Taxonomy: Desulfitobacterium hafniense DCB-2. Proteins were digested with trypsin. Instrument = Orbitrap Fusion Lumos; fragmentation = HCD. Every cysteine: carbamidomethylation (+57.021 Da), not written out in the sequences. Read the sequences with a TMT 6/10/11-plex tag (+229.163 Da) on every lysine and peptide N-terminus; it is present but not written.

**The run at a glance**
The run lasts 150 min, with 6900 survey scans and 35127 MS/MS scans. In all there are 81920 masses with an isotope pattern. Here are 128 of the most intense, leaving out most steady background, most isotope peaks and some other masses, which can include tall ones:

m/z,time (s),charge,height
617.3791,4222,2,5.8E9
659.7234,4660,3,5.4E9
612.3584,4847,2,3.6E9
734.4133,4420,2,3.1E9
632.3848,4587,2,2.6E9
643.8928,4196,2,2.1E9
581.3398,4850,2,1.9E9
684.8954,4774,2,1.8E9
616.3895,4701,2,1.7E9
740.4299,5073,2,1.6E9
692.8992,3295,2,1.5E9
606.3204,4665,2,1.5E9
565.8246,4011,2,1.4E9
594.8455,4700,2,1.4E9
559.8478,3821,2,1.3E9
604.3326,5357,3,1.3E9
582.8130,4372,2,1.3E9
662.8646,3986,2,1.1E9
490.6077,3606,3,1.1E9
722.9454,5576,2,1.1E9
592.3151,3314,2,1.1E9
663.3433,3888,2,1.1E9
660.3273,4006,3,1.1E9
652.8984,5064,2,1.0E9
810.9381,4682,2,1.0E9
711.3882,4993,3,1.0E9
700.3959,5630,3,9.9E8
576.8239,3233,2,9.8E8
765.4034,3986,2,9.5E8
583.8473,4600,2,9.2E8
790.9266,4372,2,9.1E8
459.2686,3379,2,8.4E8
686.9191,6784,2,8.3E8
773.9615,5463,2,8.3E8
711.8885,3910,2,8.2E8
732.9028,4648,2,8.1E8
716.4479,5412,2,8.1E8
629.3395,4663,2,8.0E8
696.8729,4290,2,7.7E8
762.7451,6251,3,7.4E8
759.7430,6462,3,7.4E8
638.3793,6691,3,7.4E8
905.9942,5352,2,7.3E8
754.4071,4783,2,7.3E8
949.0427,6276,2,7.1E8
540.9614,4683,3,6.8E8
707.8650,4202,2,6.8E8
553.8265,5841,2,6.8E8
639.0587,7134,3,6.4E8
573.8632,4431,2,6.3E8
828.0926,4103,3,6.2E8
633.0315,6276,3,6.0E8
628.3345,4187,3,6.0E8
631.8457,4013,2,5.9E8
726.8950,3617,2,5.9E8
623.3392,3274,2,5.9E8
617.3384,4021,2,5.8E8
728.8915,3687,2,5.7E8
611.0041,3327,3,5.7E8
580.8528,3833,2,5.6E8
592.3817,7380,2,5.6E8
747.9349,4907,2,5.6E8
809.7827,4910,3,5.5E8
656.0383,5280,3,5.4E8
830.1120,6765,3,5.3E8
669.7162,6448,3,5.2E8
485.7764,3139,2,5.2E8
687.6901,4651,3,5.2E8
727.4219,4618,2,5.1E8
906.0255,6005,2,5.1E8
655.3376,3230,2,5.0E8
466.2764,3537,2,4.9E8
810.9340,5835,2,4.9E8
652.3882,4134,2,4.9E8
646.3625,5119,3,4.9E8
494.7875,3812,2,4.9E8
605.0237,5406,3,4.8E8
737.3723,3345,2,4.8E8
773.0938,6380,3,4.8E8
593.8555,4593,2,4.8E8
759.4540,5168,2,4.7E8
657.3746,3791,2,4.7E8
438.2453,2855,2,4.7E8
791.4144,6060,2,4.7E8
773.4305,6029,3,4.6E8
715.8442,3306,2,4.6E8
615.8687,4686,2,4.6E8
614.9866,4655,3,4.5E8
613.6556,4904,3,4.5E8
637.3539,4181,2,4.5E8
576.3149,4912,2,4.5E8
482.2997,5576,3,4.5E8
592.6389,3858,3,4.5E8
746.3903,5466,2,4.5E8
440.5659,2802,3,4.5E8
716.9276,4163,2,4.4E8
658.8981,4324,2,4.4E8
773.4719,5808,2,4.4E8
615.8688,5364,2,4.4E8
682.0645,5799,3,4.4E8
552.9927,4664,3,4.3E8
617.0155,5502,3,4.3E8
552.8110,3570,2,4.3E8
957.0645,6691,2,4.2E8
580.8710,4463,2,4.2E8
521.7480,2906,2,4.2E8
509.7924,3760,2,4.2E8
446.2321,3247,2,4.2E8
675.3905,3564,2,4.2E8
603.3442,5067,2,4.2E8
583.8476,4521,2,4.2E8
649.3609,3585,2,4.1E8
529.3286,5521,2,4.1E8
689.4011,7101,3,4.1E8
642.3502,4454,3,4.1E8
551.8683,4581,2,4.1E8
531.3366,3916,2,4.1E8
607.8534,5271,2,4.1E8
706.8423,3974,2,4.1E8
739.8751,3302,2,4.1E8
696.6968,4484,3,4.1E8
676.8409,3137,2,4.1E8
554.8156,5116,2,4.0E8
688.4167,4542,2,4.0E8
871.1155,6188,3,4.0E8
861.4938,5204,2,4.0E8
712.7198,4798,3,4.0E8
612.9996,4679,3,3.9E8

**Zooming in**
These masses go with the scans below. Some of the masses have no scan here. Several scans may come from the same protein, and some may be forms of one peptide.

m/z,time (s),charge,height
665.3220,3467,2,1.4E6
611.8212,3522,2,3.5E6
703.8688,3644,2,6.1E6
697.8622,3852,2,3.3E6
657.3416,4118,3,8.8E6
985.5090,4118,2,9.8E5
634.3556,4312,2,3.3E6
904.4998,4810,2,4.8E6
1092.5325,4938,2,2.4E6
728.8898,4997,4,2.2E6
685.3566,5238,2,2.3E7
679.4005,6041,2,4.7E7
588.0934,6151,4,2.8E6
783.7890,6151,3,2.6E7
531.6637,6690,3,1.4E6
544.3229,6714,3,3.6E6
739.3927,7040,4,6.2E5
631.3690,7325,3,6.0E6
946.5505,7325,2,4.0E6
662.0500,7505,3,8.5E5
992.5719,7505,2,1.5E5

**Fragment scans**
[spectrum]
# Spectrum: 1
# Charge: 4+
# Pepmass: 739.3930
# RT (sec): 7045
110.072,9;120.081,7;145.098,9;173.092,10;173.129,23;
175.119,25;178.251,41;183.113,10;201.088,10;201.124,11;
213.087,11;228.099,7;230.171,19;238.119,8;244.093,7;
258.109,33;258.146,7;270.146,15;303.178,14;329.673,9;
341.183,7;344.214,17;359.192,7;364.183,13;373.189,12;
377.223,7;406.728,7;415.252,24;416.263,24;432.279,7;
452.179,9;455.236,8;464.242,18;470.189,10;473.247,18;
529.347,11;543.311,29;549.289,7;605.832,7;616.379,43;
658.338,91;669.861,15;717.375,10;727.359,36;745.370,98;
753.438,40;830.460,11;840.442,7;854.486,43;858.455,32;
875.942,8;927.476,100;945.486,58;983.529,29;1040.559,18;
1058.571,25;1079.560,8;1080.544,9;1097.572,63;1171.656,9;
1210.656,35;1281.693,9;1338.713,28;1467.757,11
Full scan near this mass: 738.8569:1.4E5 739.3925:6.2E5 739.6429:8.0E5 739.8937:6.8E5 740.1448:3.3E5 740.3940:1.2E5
Peak labels: no assignments
Rank 1: none found

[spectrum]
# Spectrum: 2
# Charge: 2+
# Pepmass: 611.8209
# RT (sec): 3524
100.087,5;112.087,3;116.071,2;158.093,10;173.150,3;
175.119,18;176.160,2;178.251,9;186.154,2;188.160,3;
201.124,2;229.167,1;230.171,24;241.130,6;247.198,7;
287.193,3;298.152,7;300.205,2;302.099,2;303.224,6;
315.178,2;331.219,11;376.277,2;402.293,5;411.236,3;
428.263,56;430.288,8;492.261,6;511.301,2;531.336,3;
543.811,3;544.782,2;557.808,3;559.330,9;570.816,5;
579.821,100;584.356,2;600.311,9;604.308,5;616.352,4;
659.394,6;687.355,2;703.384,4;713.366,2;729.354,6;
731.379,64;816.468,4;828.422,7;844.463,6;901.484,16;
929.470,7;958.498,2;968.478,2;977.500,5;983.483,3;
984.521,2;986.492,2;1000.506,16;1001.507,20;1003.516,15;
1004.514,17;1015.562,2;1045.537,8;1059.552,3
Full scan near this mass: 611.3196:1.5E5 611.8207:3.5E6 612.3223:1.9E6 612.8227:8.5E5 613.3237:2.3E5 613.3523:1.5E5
Peak labels: y1 (175.119) | y4 (492.261) | b1 (331.219) | b2 (430.288) | b3 (559.330) | b4 (616.352) | b5 (731.379) | b6 (844.463) | b7 (901.484) | y1-17 (158.093) | y3-64 (315.178) | y4-64 (428.263) | y6-64 (600.311) | y7-64 (729.354) | y8-64 (828.422) | b5-18 (713.366) | b8-64 (984.521) | a1 (303.224) | a2 (402.293) | a3 (531.336) | a5 (703.384) | a6 (816.468) | prec-64^2+ (579.821) | int. EGD (302.099) | R-17 immonium (112.087) | tag ion (230.171)
Rank 1: TVEGDLGM[Oxidation]R
P(correct): 0.99
Lower-ranked matches: -

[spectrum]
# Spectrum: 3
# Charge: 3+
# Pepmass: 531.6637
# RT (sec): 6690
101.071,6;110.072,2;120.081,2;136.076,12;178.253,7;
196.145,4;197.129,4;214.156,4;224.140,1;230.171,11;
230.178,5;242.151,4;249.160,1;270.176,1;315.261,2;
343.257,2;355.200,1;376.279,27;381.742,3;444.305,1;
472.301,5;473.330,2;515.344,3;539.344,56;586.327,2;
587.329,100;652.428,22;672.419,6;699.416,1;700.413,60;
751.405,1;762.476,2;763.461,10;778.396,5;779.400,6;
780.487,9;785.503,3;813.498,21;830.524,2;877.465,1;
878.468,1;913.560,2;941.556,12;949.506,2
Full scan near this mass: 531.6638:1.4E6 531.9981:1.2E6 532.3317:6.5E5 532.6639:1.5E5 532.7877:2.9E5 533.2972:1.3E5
Peak labels: y1 (376.279) | y2 (539.344) | y2^2+ (270.176) | y3 (652.428) | y4 (780.487) | b1 (343.257) | b2 (472.301) | b3 (587.329) | b4 (700.413) | b5 (813.498) | b6 (941.556) | y4-18 (762.476) | y4-17 (763.461) | a1 (315.261) | a2 (444.305) | a4 (672.419) | a5 (785.503) | a6 (913.560) | int. IQ-28 (214.156) | int. IQ (242.151) | Q immonium (101.071) | Y immonium (136.076) | tag ion (230.171)
Rank 1: LEDIIQIYK
P(correct): 0.99
Lower-ranked matches: -

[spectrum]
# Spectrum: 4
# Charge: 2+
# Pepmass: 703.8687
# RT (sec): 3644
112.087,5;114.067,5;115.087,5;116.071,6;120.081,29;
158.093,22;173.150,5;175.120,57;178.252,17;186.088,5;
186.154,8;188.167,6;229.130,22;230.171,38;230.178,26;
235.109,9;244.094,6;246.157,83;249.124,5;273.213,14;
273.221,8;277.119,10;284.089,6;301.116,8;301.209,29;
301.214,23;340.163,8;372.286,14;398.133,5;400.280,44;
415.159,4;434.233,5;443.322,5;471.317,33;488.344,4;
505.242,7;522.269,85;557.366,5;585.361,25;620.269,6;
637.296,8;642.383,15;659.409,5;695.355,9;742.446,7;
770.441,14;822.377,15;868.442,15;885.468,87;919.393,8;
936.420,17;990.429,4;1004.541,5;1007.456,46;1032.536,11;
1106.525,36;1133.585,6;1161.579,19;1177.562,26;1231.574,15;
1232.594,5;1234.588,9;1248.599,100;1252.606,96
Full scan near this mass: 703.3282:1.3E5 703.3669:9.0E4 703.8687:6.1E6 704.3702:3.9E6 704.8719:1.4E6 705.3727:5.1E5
Peak labels: y1 (175.120) | y2 (246.157) | y4 (522.269) | y5 (637.296) | y7 (822.377) | y8 (936.420) | y9 (1007.456) | y10 (1106.525) | b1 (301.209) | b2 (400.280) | b3 (471.317) | b4 (585.361) | b5 (642.383) | b6 (770.441) | b7 (885.468) | b8 (1032.536) | b9 (1161.579) | y1-17 (158.093) | y2-17 (229.130) | y4-17 (505.242) | y5-17 (620.269) | y8-17 (919.393) | y9-17 (990.429) | b7-17 (868.442) | a1 (273.213) | a2 (372.286) | a3 (443.322) | a4 (557.366) | a6 (742.446) | a8 (1004.541) | a9 (1133.585) | prec-17^2+ (695.355) | int. AN (186.088) | int. QD (244.094) | int. FE-28 (249.124) | int. FE (277.119) | int. GQD (301.116) | int. NGQD (415.159) | R-17 immonium (112.087) | F immonium (120.081) | tag ion (230.171)
Rank 1: AVANGQDFEAR
P(correct): 0.99
Lower-ranked matches: -

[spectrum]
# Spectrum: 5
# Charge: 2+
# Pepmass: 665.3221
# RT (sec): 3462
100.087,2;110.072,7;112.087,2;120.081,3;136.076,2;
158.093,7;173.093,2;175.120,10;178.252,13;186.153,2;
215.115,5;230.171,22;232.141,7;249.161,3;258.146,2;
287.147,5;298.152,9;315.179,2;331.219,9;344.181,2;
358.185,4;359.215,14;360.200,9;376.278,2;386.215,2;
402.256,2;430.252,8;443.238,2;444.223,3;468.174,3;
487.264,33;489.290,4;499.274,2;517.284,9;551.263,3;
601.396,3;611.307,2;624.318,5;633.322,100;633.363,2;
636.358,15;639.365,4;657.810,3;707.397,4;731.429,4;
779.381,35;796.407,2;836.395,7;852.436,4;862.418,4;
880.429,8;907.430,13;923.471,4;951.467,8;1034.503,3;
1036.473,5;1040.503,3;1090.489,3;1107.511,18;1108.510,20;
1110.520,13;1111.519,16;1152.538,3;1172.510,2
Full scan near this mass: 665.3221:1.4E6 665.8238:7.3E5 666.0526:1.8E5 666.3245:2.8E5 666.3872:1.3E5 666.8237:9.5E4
Peak labels: y1 (175.120) | y2 (232.141) | y5 (551.263) | b1 (359.215) | b2 (430.252) | b3 (517.284) | b5 (779.381) | b6 (880.429) | b7 (951.467) | y1-17 (158.093) | y2-17 (215.115) | y3-64 (315.179) | y4-64 (386.215) | y5-64 (487.264) | y8-64 (836.395) | y9-64 (907.430) | b3-18 (499.274) | b6-18 (862.418) | b8-64 (1034.503) | a1 (331.219) | a2 (402.256) | a3 (489.290) | a6 (852.436) | a7 (923.471) | prec-64^2+ (633.322) | R-17 immonium (112.087) | F immonium (120.081) | tag ion (230.171)
Rank 1: EASFDTAM[Oxidation]GR
P(correct): 0.99
Lower-ranked matches: -

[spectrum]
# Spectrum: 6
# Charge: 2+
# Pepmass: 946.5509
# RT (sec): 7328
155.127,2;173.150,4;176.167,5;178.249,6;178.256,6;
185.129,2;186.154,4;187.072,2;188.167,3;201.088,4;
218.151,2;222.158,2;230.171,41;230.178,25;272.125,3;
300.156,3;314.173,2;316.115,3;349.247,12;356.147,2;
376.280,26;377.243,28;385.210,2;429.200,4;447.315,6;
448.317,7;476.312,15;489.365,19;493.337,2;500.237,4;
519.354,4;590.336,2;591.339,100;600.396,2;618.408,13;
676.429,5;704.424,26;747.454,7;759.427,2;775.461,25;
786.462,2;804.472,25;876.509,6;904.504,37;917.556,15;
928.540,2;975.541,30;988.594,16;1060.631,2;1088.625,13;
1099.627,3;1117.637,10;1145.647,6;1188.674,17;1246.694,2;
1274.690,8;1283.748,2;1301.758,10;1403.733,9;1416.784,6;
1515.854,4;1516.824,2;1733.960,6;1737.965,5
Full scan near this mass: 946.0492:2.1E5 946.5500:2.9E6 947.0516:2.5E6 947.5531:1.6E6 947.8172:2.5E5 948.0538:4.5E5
Peak labels: y1 (376.280) | y2 (489.365) | y3 (618.408) | y4 (747.454) | y5 (804.472) | y6 (917.556) | y7 (988.594) | y8 (1117.637) | y9 (1188.674) | y10 (1301.758) | y11 (1416.784) | y12 (1515.854) | b1 (377.243) | b2 (476.312) | b3 (591.339) | b4 (704.424) | b5 (775.461) | b6 (904.504) | b7 (975.541) | b8 (1088.625) | b9 (1145.647) | b10 (1274.690) | b11 (1403.733) | b12 (1516.824) | y3-18 (600.396) | y5-18 (786.462) | y8-18 (1099.627) | y10-18 (1283.748) | a1 (349.247) | a2 (448.317) | a4 (676.429) | a6 (876.509) | a8 (1060.631) | a10 (1246.694) | int. IA (185.129) | int. GE (187.072) | int. AE (201.088) | int. AEA (272.125) | int. DIA (300.156) | int. IAE (314.173) | int. GEE (316.115) | int. IAEA (385.210) | int. DIAE (429.200) | tag ion (230.171)
Rank 1: FVDIAEALGEEIK
P(correct): 0.99
Lower-ranked matches: -

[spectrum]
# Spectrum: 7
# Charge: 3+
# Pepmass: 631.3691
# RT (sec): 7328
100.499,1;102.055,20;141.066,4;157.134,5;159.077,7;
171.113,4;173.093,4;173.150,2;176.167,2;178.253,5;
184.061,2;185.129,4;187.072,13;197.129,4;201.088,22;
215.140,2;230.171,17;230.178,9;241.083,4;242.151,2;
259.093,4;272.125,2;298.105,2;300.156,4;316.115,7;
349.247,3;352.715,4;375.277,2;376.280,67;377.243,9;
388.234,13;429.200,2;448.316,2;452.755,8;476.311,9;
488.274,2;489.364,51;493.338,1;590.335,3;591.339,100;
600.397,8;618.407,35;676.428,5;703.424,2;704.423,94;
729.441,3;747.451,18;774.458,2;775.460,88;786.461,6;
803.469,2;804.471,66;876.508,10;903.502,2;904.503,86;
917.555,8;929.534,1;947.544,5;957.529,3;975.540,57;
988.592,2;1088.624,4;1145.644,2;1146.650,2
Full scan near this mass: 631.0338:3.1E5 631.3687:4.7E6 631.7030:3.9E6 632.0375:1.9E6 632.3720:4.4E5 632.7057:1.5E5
The same neutral mass as scan 6, in a different charge state and at about the same time. Shared peaks include that scan's b9, y1, y2, y3, y4, y5, y6 and y7.
Peak labels: y1 (376.280) | y2 (489.364) | y3 (618.407) | y4 (747.451) | y5 (804.471) | y6 (917.555) | y7 (988.592) | b1 (377.243) | b2 (476.311) | b3 (591.339) | b4 (704.423) | b5 (775.460) | b6 (904.503) | b7 (975.540) | b8 (1088.624) | b9 (1145.644) | y3-18 (600.397) | y4-18 (729.441) | y5-18 (786.461) | b7-18 (957.529) | a1 (349.247) | a2 (448.316) | a4 (676.428) | a6 (876.508) | a7 (947.544) | int. IA-28 (157.134) | int. GE-28 (159.077) | int. LG (171.113) | int. AE-28 (173.093) | int. IA (185.129) | int. GE (187.072) | int. AE (201.088) | int. EE-18 (241.083) | int. ALG (242.151) | int. EE (259.093) | int. AEA (272.125) | int. GEE-18 (298.105) | int. DIA (300.156) | int. GEE (316.115) | int. DIAE (429.200) | E immonium (102.055) | tag ion (230.171) | b9 M+1 (1146.650)
Rank 1: FVDIAEALGEEIK
P(correct): 0.99
Lower-ranked matches: -

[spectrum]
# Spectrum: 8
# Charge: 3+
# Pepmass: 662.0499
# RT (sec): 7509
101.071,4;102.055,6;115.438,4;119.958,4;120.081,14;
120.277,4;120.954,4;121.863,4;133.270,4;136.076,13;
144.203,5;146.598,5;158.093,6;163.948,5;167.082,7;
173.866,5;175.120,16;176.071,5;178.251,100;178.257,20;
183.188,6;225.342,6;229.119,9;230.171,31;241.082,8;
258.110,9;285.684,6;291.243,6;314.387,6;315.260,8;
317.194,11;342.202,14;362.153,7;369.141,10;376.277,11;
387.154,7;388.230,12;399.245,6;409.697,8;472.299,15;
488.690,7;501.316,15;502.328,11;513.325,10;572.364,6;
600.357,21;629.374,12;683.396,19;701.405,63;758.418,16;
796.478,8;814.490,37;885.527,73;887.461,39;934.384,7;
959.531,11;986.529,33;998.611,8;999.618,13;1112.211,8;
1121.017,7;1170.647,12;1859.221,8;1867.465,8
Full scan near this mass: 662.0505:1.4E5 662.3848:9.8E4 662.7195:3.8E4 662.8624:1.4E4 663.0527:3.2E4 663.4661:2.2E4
Peak labels: y1 (175.120) | y3 (317.194) | y4 (388.230) | y5 (501.316) | y6 (629.374) | y7 (758.418) | y8 (887.461) | y9 (986.529) | y11 (1170.647) | b2 (472.299) | b3 (600.357) | b4 (701.405) | b5 (814.490) | b6 (885.527) | b7 (998.611) | y1-17 (158.093) | b4-18 (683.396) | b5-18 (796.478) | a1 (315.260) | a3 (572.364) | int. VE (229.119) | int. EQ (258.110) | int. IVE (342.202) | int. EEQ-18 (369.141) | int. EEQ (387.154) | Q immonium (101.071) | E immonium (102.055) | tag ion (230.171)
Rank 1: LEQTLAIVEEQLAAAR
P(correct): 0.99
Lower-ranked matches: -

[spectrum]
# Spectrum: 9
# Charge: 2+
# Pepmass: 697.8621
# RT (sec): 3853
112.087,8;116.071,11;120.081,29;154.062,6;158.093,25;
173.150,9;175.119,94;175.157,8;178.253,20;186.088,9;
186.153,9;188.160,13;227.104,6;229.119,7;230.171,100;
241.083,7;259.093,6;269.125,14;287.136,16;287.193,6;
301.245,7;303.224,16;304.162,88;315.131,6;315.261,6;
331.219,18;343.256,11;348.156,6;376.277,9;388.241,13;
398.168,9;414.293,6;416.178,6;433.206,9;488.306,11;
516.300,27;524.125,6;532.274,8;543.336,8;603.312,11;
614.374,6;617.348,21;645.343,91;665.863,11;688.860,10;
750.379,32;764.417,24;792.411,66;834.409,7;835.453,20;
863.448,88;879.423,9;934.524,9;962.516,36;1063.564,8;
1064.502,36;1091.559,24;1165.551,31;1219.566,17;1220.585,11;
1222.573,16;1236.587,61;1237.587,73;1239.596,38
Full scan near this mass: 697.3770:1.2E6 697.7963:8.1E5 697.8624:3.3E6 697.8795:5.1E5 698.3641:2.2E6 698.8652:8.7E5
Peak labels: y1 (175.119) | y2 (304.162) | y3 (433.206) | y4 (532.274) | y5 (603.312) | y6 (750.379) | y7 (879.423) | y9 (1064.502) | b1 (331.219) | b2 (388.241) | b3 (516.300) | b4 (645.343) | b5 (792.411) | b6 (863.448) | b7 (962.516) | b8 (1091.559) | y1-17 (158.093) | y2-17 (287.136) | y3-17 (416.178) | a1 (303.224) | a3 (488.306) | a4 (617.348) | a5 (764.417) | a6 (835.453) | a7 (934.524) | a8 (1063.564) | prec-18^2+ (688.860) | int. GQ (186.088) | int. VE (229.119) | int. EE-18 (241.083) | int. EE (259.093) | int. GQE (315.131) | int. EFA (348.156) | R-17 immonium (112.087) | F immonium (120.081) | tag ion (230.171)
Rank 1: TGQEFAVEER
P(correct): 0.99
Lower-ranked matches: -

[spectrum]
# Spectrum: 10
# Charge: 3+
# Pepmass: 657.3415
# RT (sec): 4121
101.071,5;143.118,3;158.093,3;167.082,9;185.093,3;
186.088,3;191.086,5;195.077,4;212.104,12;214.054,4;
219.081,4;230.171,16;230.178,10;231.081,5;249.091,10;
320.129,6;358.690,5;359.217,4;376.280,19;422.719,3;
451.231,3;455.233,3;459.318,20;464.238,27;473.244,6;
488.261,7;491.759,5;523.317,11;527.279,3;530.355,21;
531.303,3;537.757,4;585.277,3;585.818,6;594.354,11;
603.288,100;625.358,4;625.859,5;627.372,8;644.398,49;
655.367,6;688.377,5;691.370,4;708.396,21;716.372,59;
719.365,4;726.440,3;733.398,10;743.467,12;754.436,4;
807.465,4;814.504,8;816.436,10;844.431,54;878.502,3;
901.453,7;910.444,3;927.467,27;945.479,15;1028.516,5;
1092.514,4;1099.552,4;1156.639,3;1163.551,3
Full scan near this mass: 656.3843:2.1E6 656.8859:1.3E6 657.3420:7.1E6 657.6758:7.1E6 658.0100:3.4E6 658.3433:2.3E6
Peak labels: y1 (376.280) | y2 (523.317) | y3 (594.354) | y4 (708.396) | y5 (807.465) | y6 (878.502) | b1 (359.217) | b2 (488.261) | b3 (603.288) | b4 (716.372) | b5 (844.431) | b6 (945.479) | b7 (1092.514) | b8 (1163.551) | y2-64 (459.318) | y3-64 (530.355) | y4-64 (644.398) | y4-17 (691.370) | y5-64 (743.467) | y6-64 (814.504) | b3-18 (585.277) | b6-18 (927.467) | b7-64 (1028.516) | b8-64 (1099.552) | a4 (688.377) | a5 (816.436) | int. NA-28 (158.093) | int. NA (186.088) | int. M[Oxidation]A-28 (191.086) | int. M[Oxidation]A (219.081) | int. TM[Oxidation]-18 (231.081) | int. TM[Oxidation] (249.091) | int. TM[Oxidation]A (320.129) | Q immonium (101.071) | tag ion (230.171)
Rank 1: EEDLQTM[Oxidation]AVNAM[Oxidation]K
P(correct): 0.99
Lower-ranked matches: -

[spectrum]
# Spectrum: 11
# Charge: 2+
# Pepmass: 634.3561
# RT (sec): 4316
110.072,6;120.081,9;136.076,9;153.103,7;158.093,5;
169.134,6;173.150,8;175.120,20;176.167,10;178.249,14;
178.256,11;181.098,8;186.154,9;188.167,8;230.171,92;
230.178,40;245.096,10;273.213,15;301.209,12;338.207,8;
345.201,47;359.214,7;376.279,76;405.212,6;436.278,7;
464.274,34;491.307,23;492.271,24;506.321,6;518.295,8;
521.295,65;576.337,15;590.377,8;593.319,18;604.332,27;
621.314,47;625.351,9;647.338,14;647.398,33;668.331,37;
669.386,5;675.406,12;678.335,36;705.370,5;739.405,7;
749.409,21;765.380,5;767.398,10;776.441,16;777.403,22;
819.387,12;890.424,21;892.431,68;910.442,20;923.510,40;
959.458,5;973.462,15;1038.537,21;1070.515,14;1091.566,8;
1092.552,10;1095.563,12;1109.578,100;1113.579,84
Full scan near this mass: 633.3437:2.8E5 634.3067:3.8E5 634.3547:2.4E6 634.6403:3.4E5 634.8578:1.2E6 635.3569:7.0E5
Peak labels: y1 (376.279) | y2 (491.307) | y3 (590.377) | y4 (647.398) | y5 (776.441) | y6 (923.510) | b1 (345.201) | b2 (492.271) | b3 (621.314) | b4 (678.335) | b5 (777.403) | b6 (892.431) | a2 (464.274) | a3 (593.319) | a5 (749.409) | prec-18^2+ (625.351) | F immonium (120.081) | tag ion (230.171)
Rank 1: DFEGVDK
P(correct): 0.99
Lower-ranked matches: -

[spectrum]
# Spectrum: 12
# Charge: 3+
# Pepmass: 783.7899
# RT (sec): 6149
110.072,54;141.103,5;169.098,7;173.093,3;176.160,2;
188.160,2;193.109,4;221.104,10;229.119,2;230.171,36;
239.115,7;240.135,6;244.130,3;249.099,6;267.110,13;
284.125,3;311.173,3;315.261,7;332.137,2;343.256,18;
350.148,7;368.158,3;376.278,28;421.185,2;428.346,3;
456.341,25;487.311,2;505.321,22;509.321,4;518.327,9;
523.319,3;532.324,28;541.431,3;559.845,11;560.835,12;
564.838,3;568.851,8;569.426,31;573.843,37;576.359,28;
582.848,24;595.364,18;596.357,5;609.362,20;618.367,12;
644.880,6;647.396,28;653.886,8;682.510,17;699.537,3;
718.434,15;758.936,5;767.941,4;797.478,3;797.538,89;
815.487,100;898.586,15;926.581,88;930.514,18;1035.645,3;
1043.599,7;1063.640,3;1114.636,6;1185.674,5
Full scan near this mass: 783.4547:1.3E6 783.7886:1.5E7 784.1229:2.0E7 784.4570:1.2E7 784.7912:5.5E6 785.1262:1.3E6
Peak labels: y1 (376.278) | y2 (505.321) | y3 (576.359) | y4 (647.396) | y5 (718.434) | y6 (815.487) | y7 (930.514) | y8 (1043.599) | y9 (1114.636) | y10 (1185.674) | b1 (343.256) | b2 (456.341) | b3 (569.426) | b4 (682.510) | b5 (797.538) | b6 (926.581) | b7 (1063.640) | b7^2+ (532.324) | b8^2+ (582.848) | b9^2+ (618.367) | b10^2+ (653.886) | b12^2+ (767.941) | y2-18 (487.311) | y6-18 (797.478) | b7-18^2+ (523.319) | b8-18^2+ (573.843) | b9-18^2+ (609.362) | b10-18^2+ (644.880) | b12-18^2+ (758.936) | a1 (315.261) | a2 (428.346) | a3 (541.431) | a6 (898.586) | a7 (1035.645) | int. PA-28 (141.103) | int. PA (169.098) | int. TA (173.093) | int. HT-18 (221.104) | int. LD (229.119) | int. HT (239.115) | int. PAA (240.135) | int. TAA (244.130) | int. EH-18 (249.099) | int. EH (267.110) | int. DPA (284.125) | int. PAAA (311.173) | int. EHT-18 (350.148) | int. EHT (368.158) | H immonium (110.072) | tag ion (230.171)
Rank 1: LLLLDEHTAALDPAAAEK
P(correct): 0.99
Lower-ranked matches: -

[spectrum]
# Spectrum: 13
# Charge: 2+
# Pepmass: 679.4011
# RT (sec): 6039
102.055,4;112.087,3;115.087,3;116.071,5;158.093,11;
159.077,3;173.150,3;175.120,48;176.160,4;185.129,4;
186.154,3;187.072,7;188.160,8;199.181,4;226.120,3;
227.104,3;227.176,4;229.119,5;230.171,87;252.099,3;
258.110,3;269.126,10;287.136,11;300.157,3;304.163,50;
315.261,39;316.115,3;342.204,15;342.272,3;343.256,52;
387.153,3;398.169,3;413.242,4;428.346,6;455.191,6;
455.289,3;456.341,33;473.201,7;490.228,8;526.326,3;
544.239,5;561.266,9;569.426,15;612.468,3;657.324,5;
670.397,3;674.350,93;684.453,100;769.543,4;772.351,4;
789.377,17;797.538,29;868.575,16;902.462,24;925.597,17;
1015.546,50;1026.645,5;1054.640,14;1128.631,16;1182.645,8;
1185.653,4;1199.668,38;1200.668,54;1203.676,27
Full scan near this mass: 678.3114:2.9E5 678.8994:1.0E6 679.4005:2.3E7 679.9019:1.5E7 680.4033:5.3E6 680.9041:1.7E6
Peak labels: y1 (175.120) | y2 (304.163) | y4 (490.228) | y5 (561.266) | y6 (674.350) | y7 (789.377) | y8 (902.462) | y9 (1015.546) | b1 (343.256) | b2 (456.341) | b3 (569.426) | b4 (684.453) | b5 (797.538) | b6 (868.575) | b7 (925.597) | b8 (1054.640) | y1-17 (158.093) | y2-17 (287.136) | y4-17 (473.201) | y5-17 (544.239) | y6-17 (657.324) | y7-17 (772.351) | a1 (315.261) | a2 (428.346) | a5 (769.543) | a8 (1026.645) | prec-18^2+ (670.397) | int. GE-28 (159.077) | int. LA (185.129) | int. GE (187.072) | int. IL-28 (199.181) | int. IL (227.176) | int. LD (229.119) | int. AGE (258.110) | int. DLA (300.157) | int. GEE (316.115) | int. ILD (342.204) | int. AGEE (387.153) | int. LDLA (413.242) | int. ILDL (455.289) | E immonium (102.055) | R-17 immonium (112.087) | tag ion (230.171)
Rank 1: IILDLAGEER
P(correct): 0.99
Lower-ranked matches: -

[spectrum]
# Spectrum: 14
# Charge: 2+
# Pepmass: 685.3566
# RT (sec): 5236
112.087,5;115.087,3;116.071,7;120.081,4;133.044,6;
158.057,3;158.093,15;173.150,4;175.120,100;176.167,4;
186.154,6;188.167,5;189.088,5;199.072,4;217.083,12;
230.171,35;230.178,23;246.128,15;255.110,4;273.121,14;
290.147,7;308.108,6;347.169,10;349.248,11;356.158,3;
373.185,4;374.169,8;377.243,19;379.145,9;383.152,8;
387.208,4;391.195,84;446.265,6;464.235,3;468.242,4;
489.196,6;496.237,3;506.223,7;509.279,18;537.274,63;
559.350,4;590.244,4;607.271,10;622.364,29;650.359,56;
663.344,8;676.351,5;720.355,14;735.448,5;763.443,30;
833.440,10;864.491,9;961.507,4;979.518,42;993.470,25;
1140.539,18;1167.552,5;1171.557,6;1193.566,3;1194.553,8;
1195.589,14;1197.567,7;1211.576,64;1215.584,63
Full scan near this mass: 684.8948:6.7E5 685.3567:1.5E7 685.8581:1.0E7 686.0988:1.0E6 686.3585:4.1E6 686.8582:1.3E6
Peak labels: y1 (175.120) | y2 (290.147) | y3 (391.195) | y4 (506.223) | y5 (607.271) | y6 (720.355) | y7 (833.440) | y8 (993.470) | b1 (377.243) | b2 (537.274) | b3 (650.359) | b4 (763.443) | b5 (864.491) | b6 (979.518) | b8 (1195.589) | y1-17 (158.093) | y2-17 (273.121) | y3-18 (373.185) | y3-17 (374.169) | y4-17 (489.196) | y5-17 (590.244) | b6-18 (961.507) | a1 (349.248) | a2 (509.279) | a3 (622.364) | a4 (735.448) | prec-18^2+ (676.351) | int. TD-28 (189.088) | int. TD-18 (199.072) | int. TD (217.083) | int. CII (387.208) | R-17 immonium (112.087) | F immonium (120.081) | C(cam) immonium (133.044) | tag ion (230.171)
Rank 1: FCIITDTDR
P(correct): 0.99
Lower-ranked matches: -

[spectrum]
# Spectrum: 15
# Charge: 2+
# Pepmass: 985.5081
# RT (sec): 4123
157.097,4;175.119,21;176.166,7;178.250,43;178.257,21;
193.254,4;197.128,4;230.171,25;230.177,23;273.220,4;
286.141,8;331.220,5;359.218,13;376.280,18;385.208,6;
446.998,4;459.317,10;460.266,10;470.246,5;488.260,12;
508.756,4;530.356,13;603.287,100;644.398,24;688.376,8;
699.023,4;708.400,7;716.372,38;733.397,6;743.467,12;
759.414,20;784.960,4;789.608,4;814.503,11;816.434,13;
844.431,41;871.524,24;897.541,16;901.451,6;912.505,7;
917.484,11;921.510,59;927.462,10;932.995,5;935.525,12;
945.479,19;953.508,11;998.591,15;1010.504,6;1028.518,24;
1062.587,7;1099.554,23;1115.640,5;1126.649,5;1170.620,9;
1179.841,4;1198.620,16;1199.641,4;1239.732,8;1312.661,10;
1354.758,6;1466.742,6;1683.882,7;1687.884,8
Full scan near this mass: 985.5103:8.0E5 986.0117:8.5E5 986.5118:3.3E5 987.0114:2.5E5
Same neutral mass as scan 10, at another charge and at about the same time. The peaks in common include scan 10's b1, b2, b3, b4, b5, b6, y1 and y4.
Peak labels: y1 (376.280) | y4 (708.400) | b1 (359.218) | b2 (488.260) | b3 (603.287) | b4 (716.372) | b5 (844.431) | b6 (945.479) | y2-64 (459.317) | y3-64 (530.356) | y4-64 (644.398) | y5-64 (743.467) | y6-64 (814.503) | y8-64 (1062.587) | b2-18 (470.246) | b6-18 (927.462) | b7-64 (1028.518) | b8-64 (1099.554) | b9-64 (1198.620) | a1 (331.220) | a2 (460.266) | a4 (688.376) | a5 (816.434) | a6 (917.484) | prec-64^2+ (953.508) | tag ion (230.171)
Rank 1: EEDLQTM[Oxidation]AVNAM[Oxidation]K
P(correct): 0.99
Lower-ranked matches: -

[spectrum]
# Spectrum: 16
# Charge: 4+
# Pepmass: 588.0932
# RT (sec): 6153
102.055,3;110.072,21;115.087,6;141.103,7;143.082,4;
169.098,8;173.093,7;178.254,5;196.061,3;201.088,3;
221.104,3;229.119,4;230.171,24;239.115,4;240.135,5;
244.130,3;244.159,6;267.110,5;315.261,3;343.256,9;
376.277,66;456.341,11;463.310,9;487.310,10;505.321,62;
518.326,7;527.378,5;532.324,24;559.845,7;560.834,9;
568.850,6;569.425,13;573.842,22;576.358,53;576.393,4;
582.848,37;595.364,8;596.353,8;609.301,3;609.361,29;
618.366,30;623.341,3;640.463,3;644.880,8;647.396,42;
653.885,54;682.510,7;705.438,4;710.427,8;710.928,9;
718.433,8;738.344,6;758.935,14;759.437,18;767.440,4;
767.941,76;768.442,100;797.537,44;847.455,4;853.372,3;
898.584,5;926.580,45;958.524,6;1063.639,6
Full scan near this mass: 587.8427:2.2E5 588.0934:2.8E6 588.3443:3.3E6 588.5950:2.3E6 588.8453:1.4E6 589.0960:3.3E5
The same neutral mass as scan 12, at another charge and at about the same time. Recurring here: scan 12's b9^2+, b10^2+, b12^2+, y1, y2, y3, y4 and y5.
Peak labels: y1 (376.277) | y2 (505.321) | y3 (576.358) | y4 (647.396) | y5 (718.433) | b1 (343.256) | b2 (456.341) | b3 (569.425) | b4 (682.510) | b5 (797.537) | b6 (926.580) | b7 (1063.639) | b7^2+ (532.324) | b8^2+ (582.848) | b9^2+ (618.366) | b10^2+ (653.885) | b11^2+ (710.427) | b12^2+ (767.941) | y2-18 (487.310) | y2-18^2+ (244.159) | b8-18^2+ (573.842) | b9-18^2+ (609.361) | b10-18^2+ (644.880) | b12-18^2+ (758.935) | a1 (315.261) | a6 (898.584) | int. AA-28 (115.087) | int. PA-28 (141.103) | int. AA (143.082) | int. PA (169.098) | int. TA (173.093) | int. AE (201.088) | int. HT-18 (221.104) | int. LD (229.119) | int. HT (239.115) | int. PAA (240.135) | int. TAA (244.130) | int. EH (267.110) | E immonium (102.055) | H immonium (110.072) | tag ion (230.171) | b11^2+ M+1 (710.928) | b12-18^2+ M+1 (759.437) | b12^2+ M+1 (768.442)
Rank 1: LLLLDEHTAALDPAAAEK
P(correct): 0.99
Lower-ranked matches: -

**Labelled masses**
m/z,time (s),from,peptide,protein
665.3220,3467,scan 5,EASFDTAM[Oxidation]GR,"Glutamate mutase, MutL (B8FVK5)"
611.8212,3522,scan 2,TVEGDLGM[Oxidation]R,"Glutamate mutase, MutL (B8FVK5)"
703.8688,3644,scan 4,AVANGQDFEAR,Iron-containing alcohol dehydrogenase (B8FUT5)
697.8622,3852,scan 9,TGQEFAVEER,Helicase (B8FR88)
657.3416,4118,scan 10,EEDLQTM[Oxidation]AVNAM[Oxidation]K,Iron-containing alcohol dehydrogenase (B8FUT5)
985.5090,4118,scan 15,EEDLQTM[Oxidation]AVNAM[Oxidation]K,Iron-containing alcohol dehydrogenase (B8FUT5)
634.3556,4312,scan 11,DFEGVDK,Iron-containing alcohol dehydrogenase (B8FUT5)
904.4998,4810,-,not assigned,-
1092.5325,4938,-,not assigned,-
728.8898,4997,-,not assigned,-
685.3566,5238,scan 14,FCIITDTDR,Iron-containing alcohol dehydrogenase (B8FUT5)
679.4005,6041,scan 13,IILDLAGEER,ABC transporter related (B8FR70)
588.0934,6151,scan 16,LLLLDEHTAALDPAAAEK,ABC transporter related (B8FR70)
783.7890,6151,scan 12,LLLLDEHTAALDPAAAEK,ABC transporter related (B8FR70)
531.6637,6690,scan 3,LEDIIQIYK,Iron-containing alcohol dehydrogenase (B8FUT5)
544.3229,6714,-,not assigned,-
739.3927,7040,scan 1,not assigned,-
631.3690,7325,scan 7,FVDIAEALGEEIK,Iron-containing alcohol dehydrogenase (B8FUT5)
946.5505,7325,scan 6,FVDIAEALGEEIK,Iron-containing alcohol dehydrogenase (B8FUT5)
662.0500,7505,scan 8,LEQTLAIVEEQLAAAR,Helicase (B8FR88)
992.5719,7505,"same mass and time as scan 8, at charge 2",LEQTLAIVEEQLAAAR,Helicase (B8FR88)

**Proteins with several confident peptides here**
- Scans 2 and 5: 2 peptides of Glutamate mutase, MutL (Dhaf_4402, B8FVK5). These scans cover residues 290-298 and 343-352 of its 460 residues.
- Scans 3, 4, 6, 7, 10, 11, 14 and 15: 6 peptides of Iron-containing alcohol dehydrogenase (Dhaf_0514, B8FUT5). These scans cover residues 123-129, 153-161, 234-244, 304-316, 351-363 and 376-384 of its 387 residues.
- Scans 8 and 9: 2 peptides of Helicase (Dhaf_1963, B8FR88). These scans cover residues 10-25 and 425-434 of its 748 residues.
- Scans 12, 13 and 16: 2 peptides of ABC transporter related (Dhaf_1945, B8FR70). These scans cover residues 169-186 and 227-236 of its 264 residues.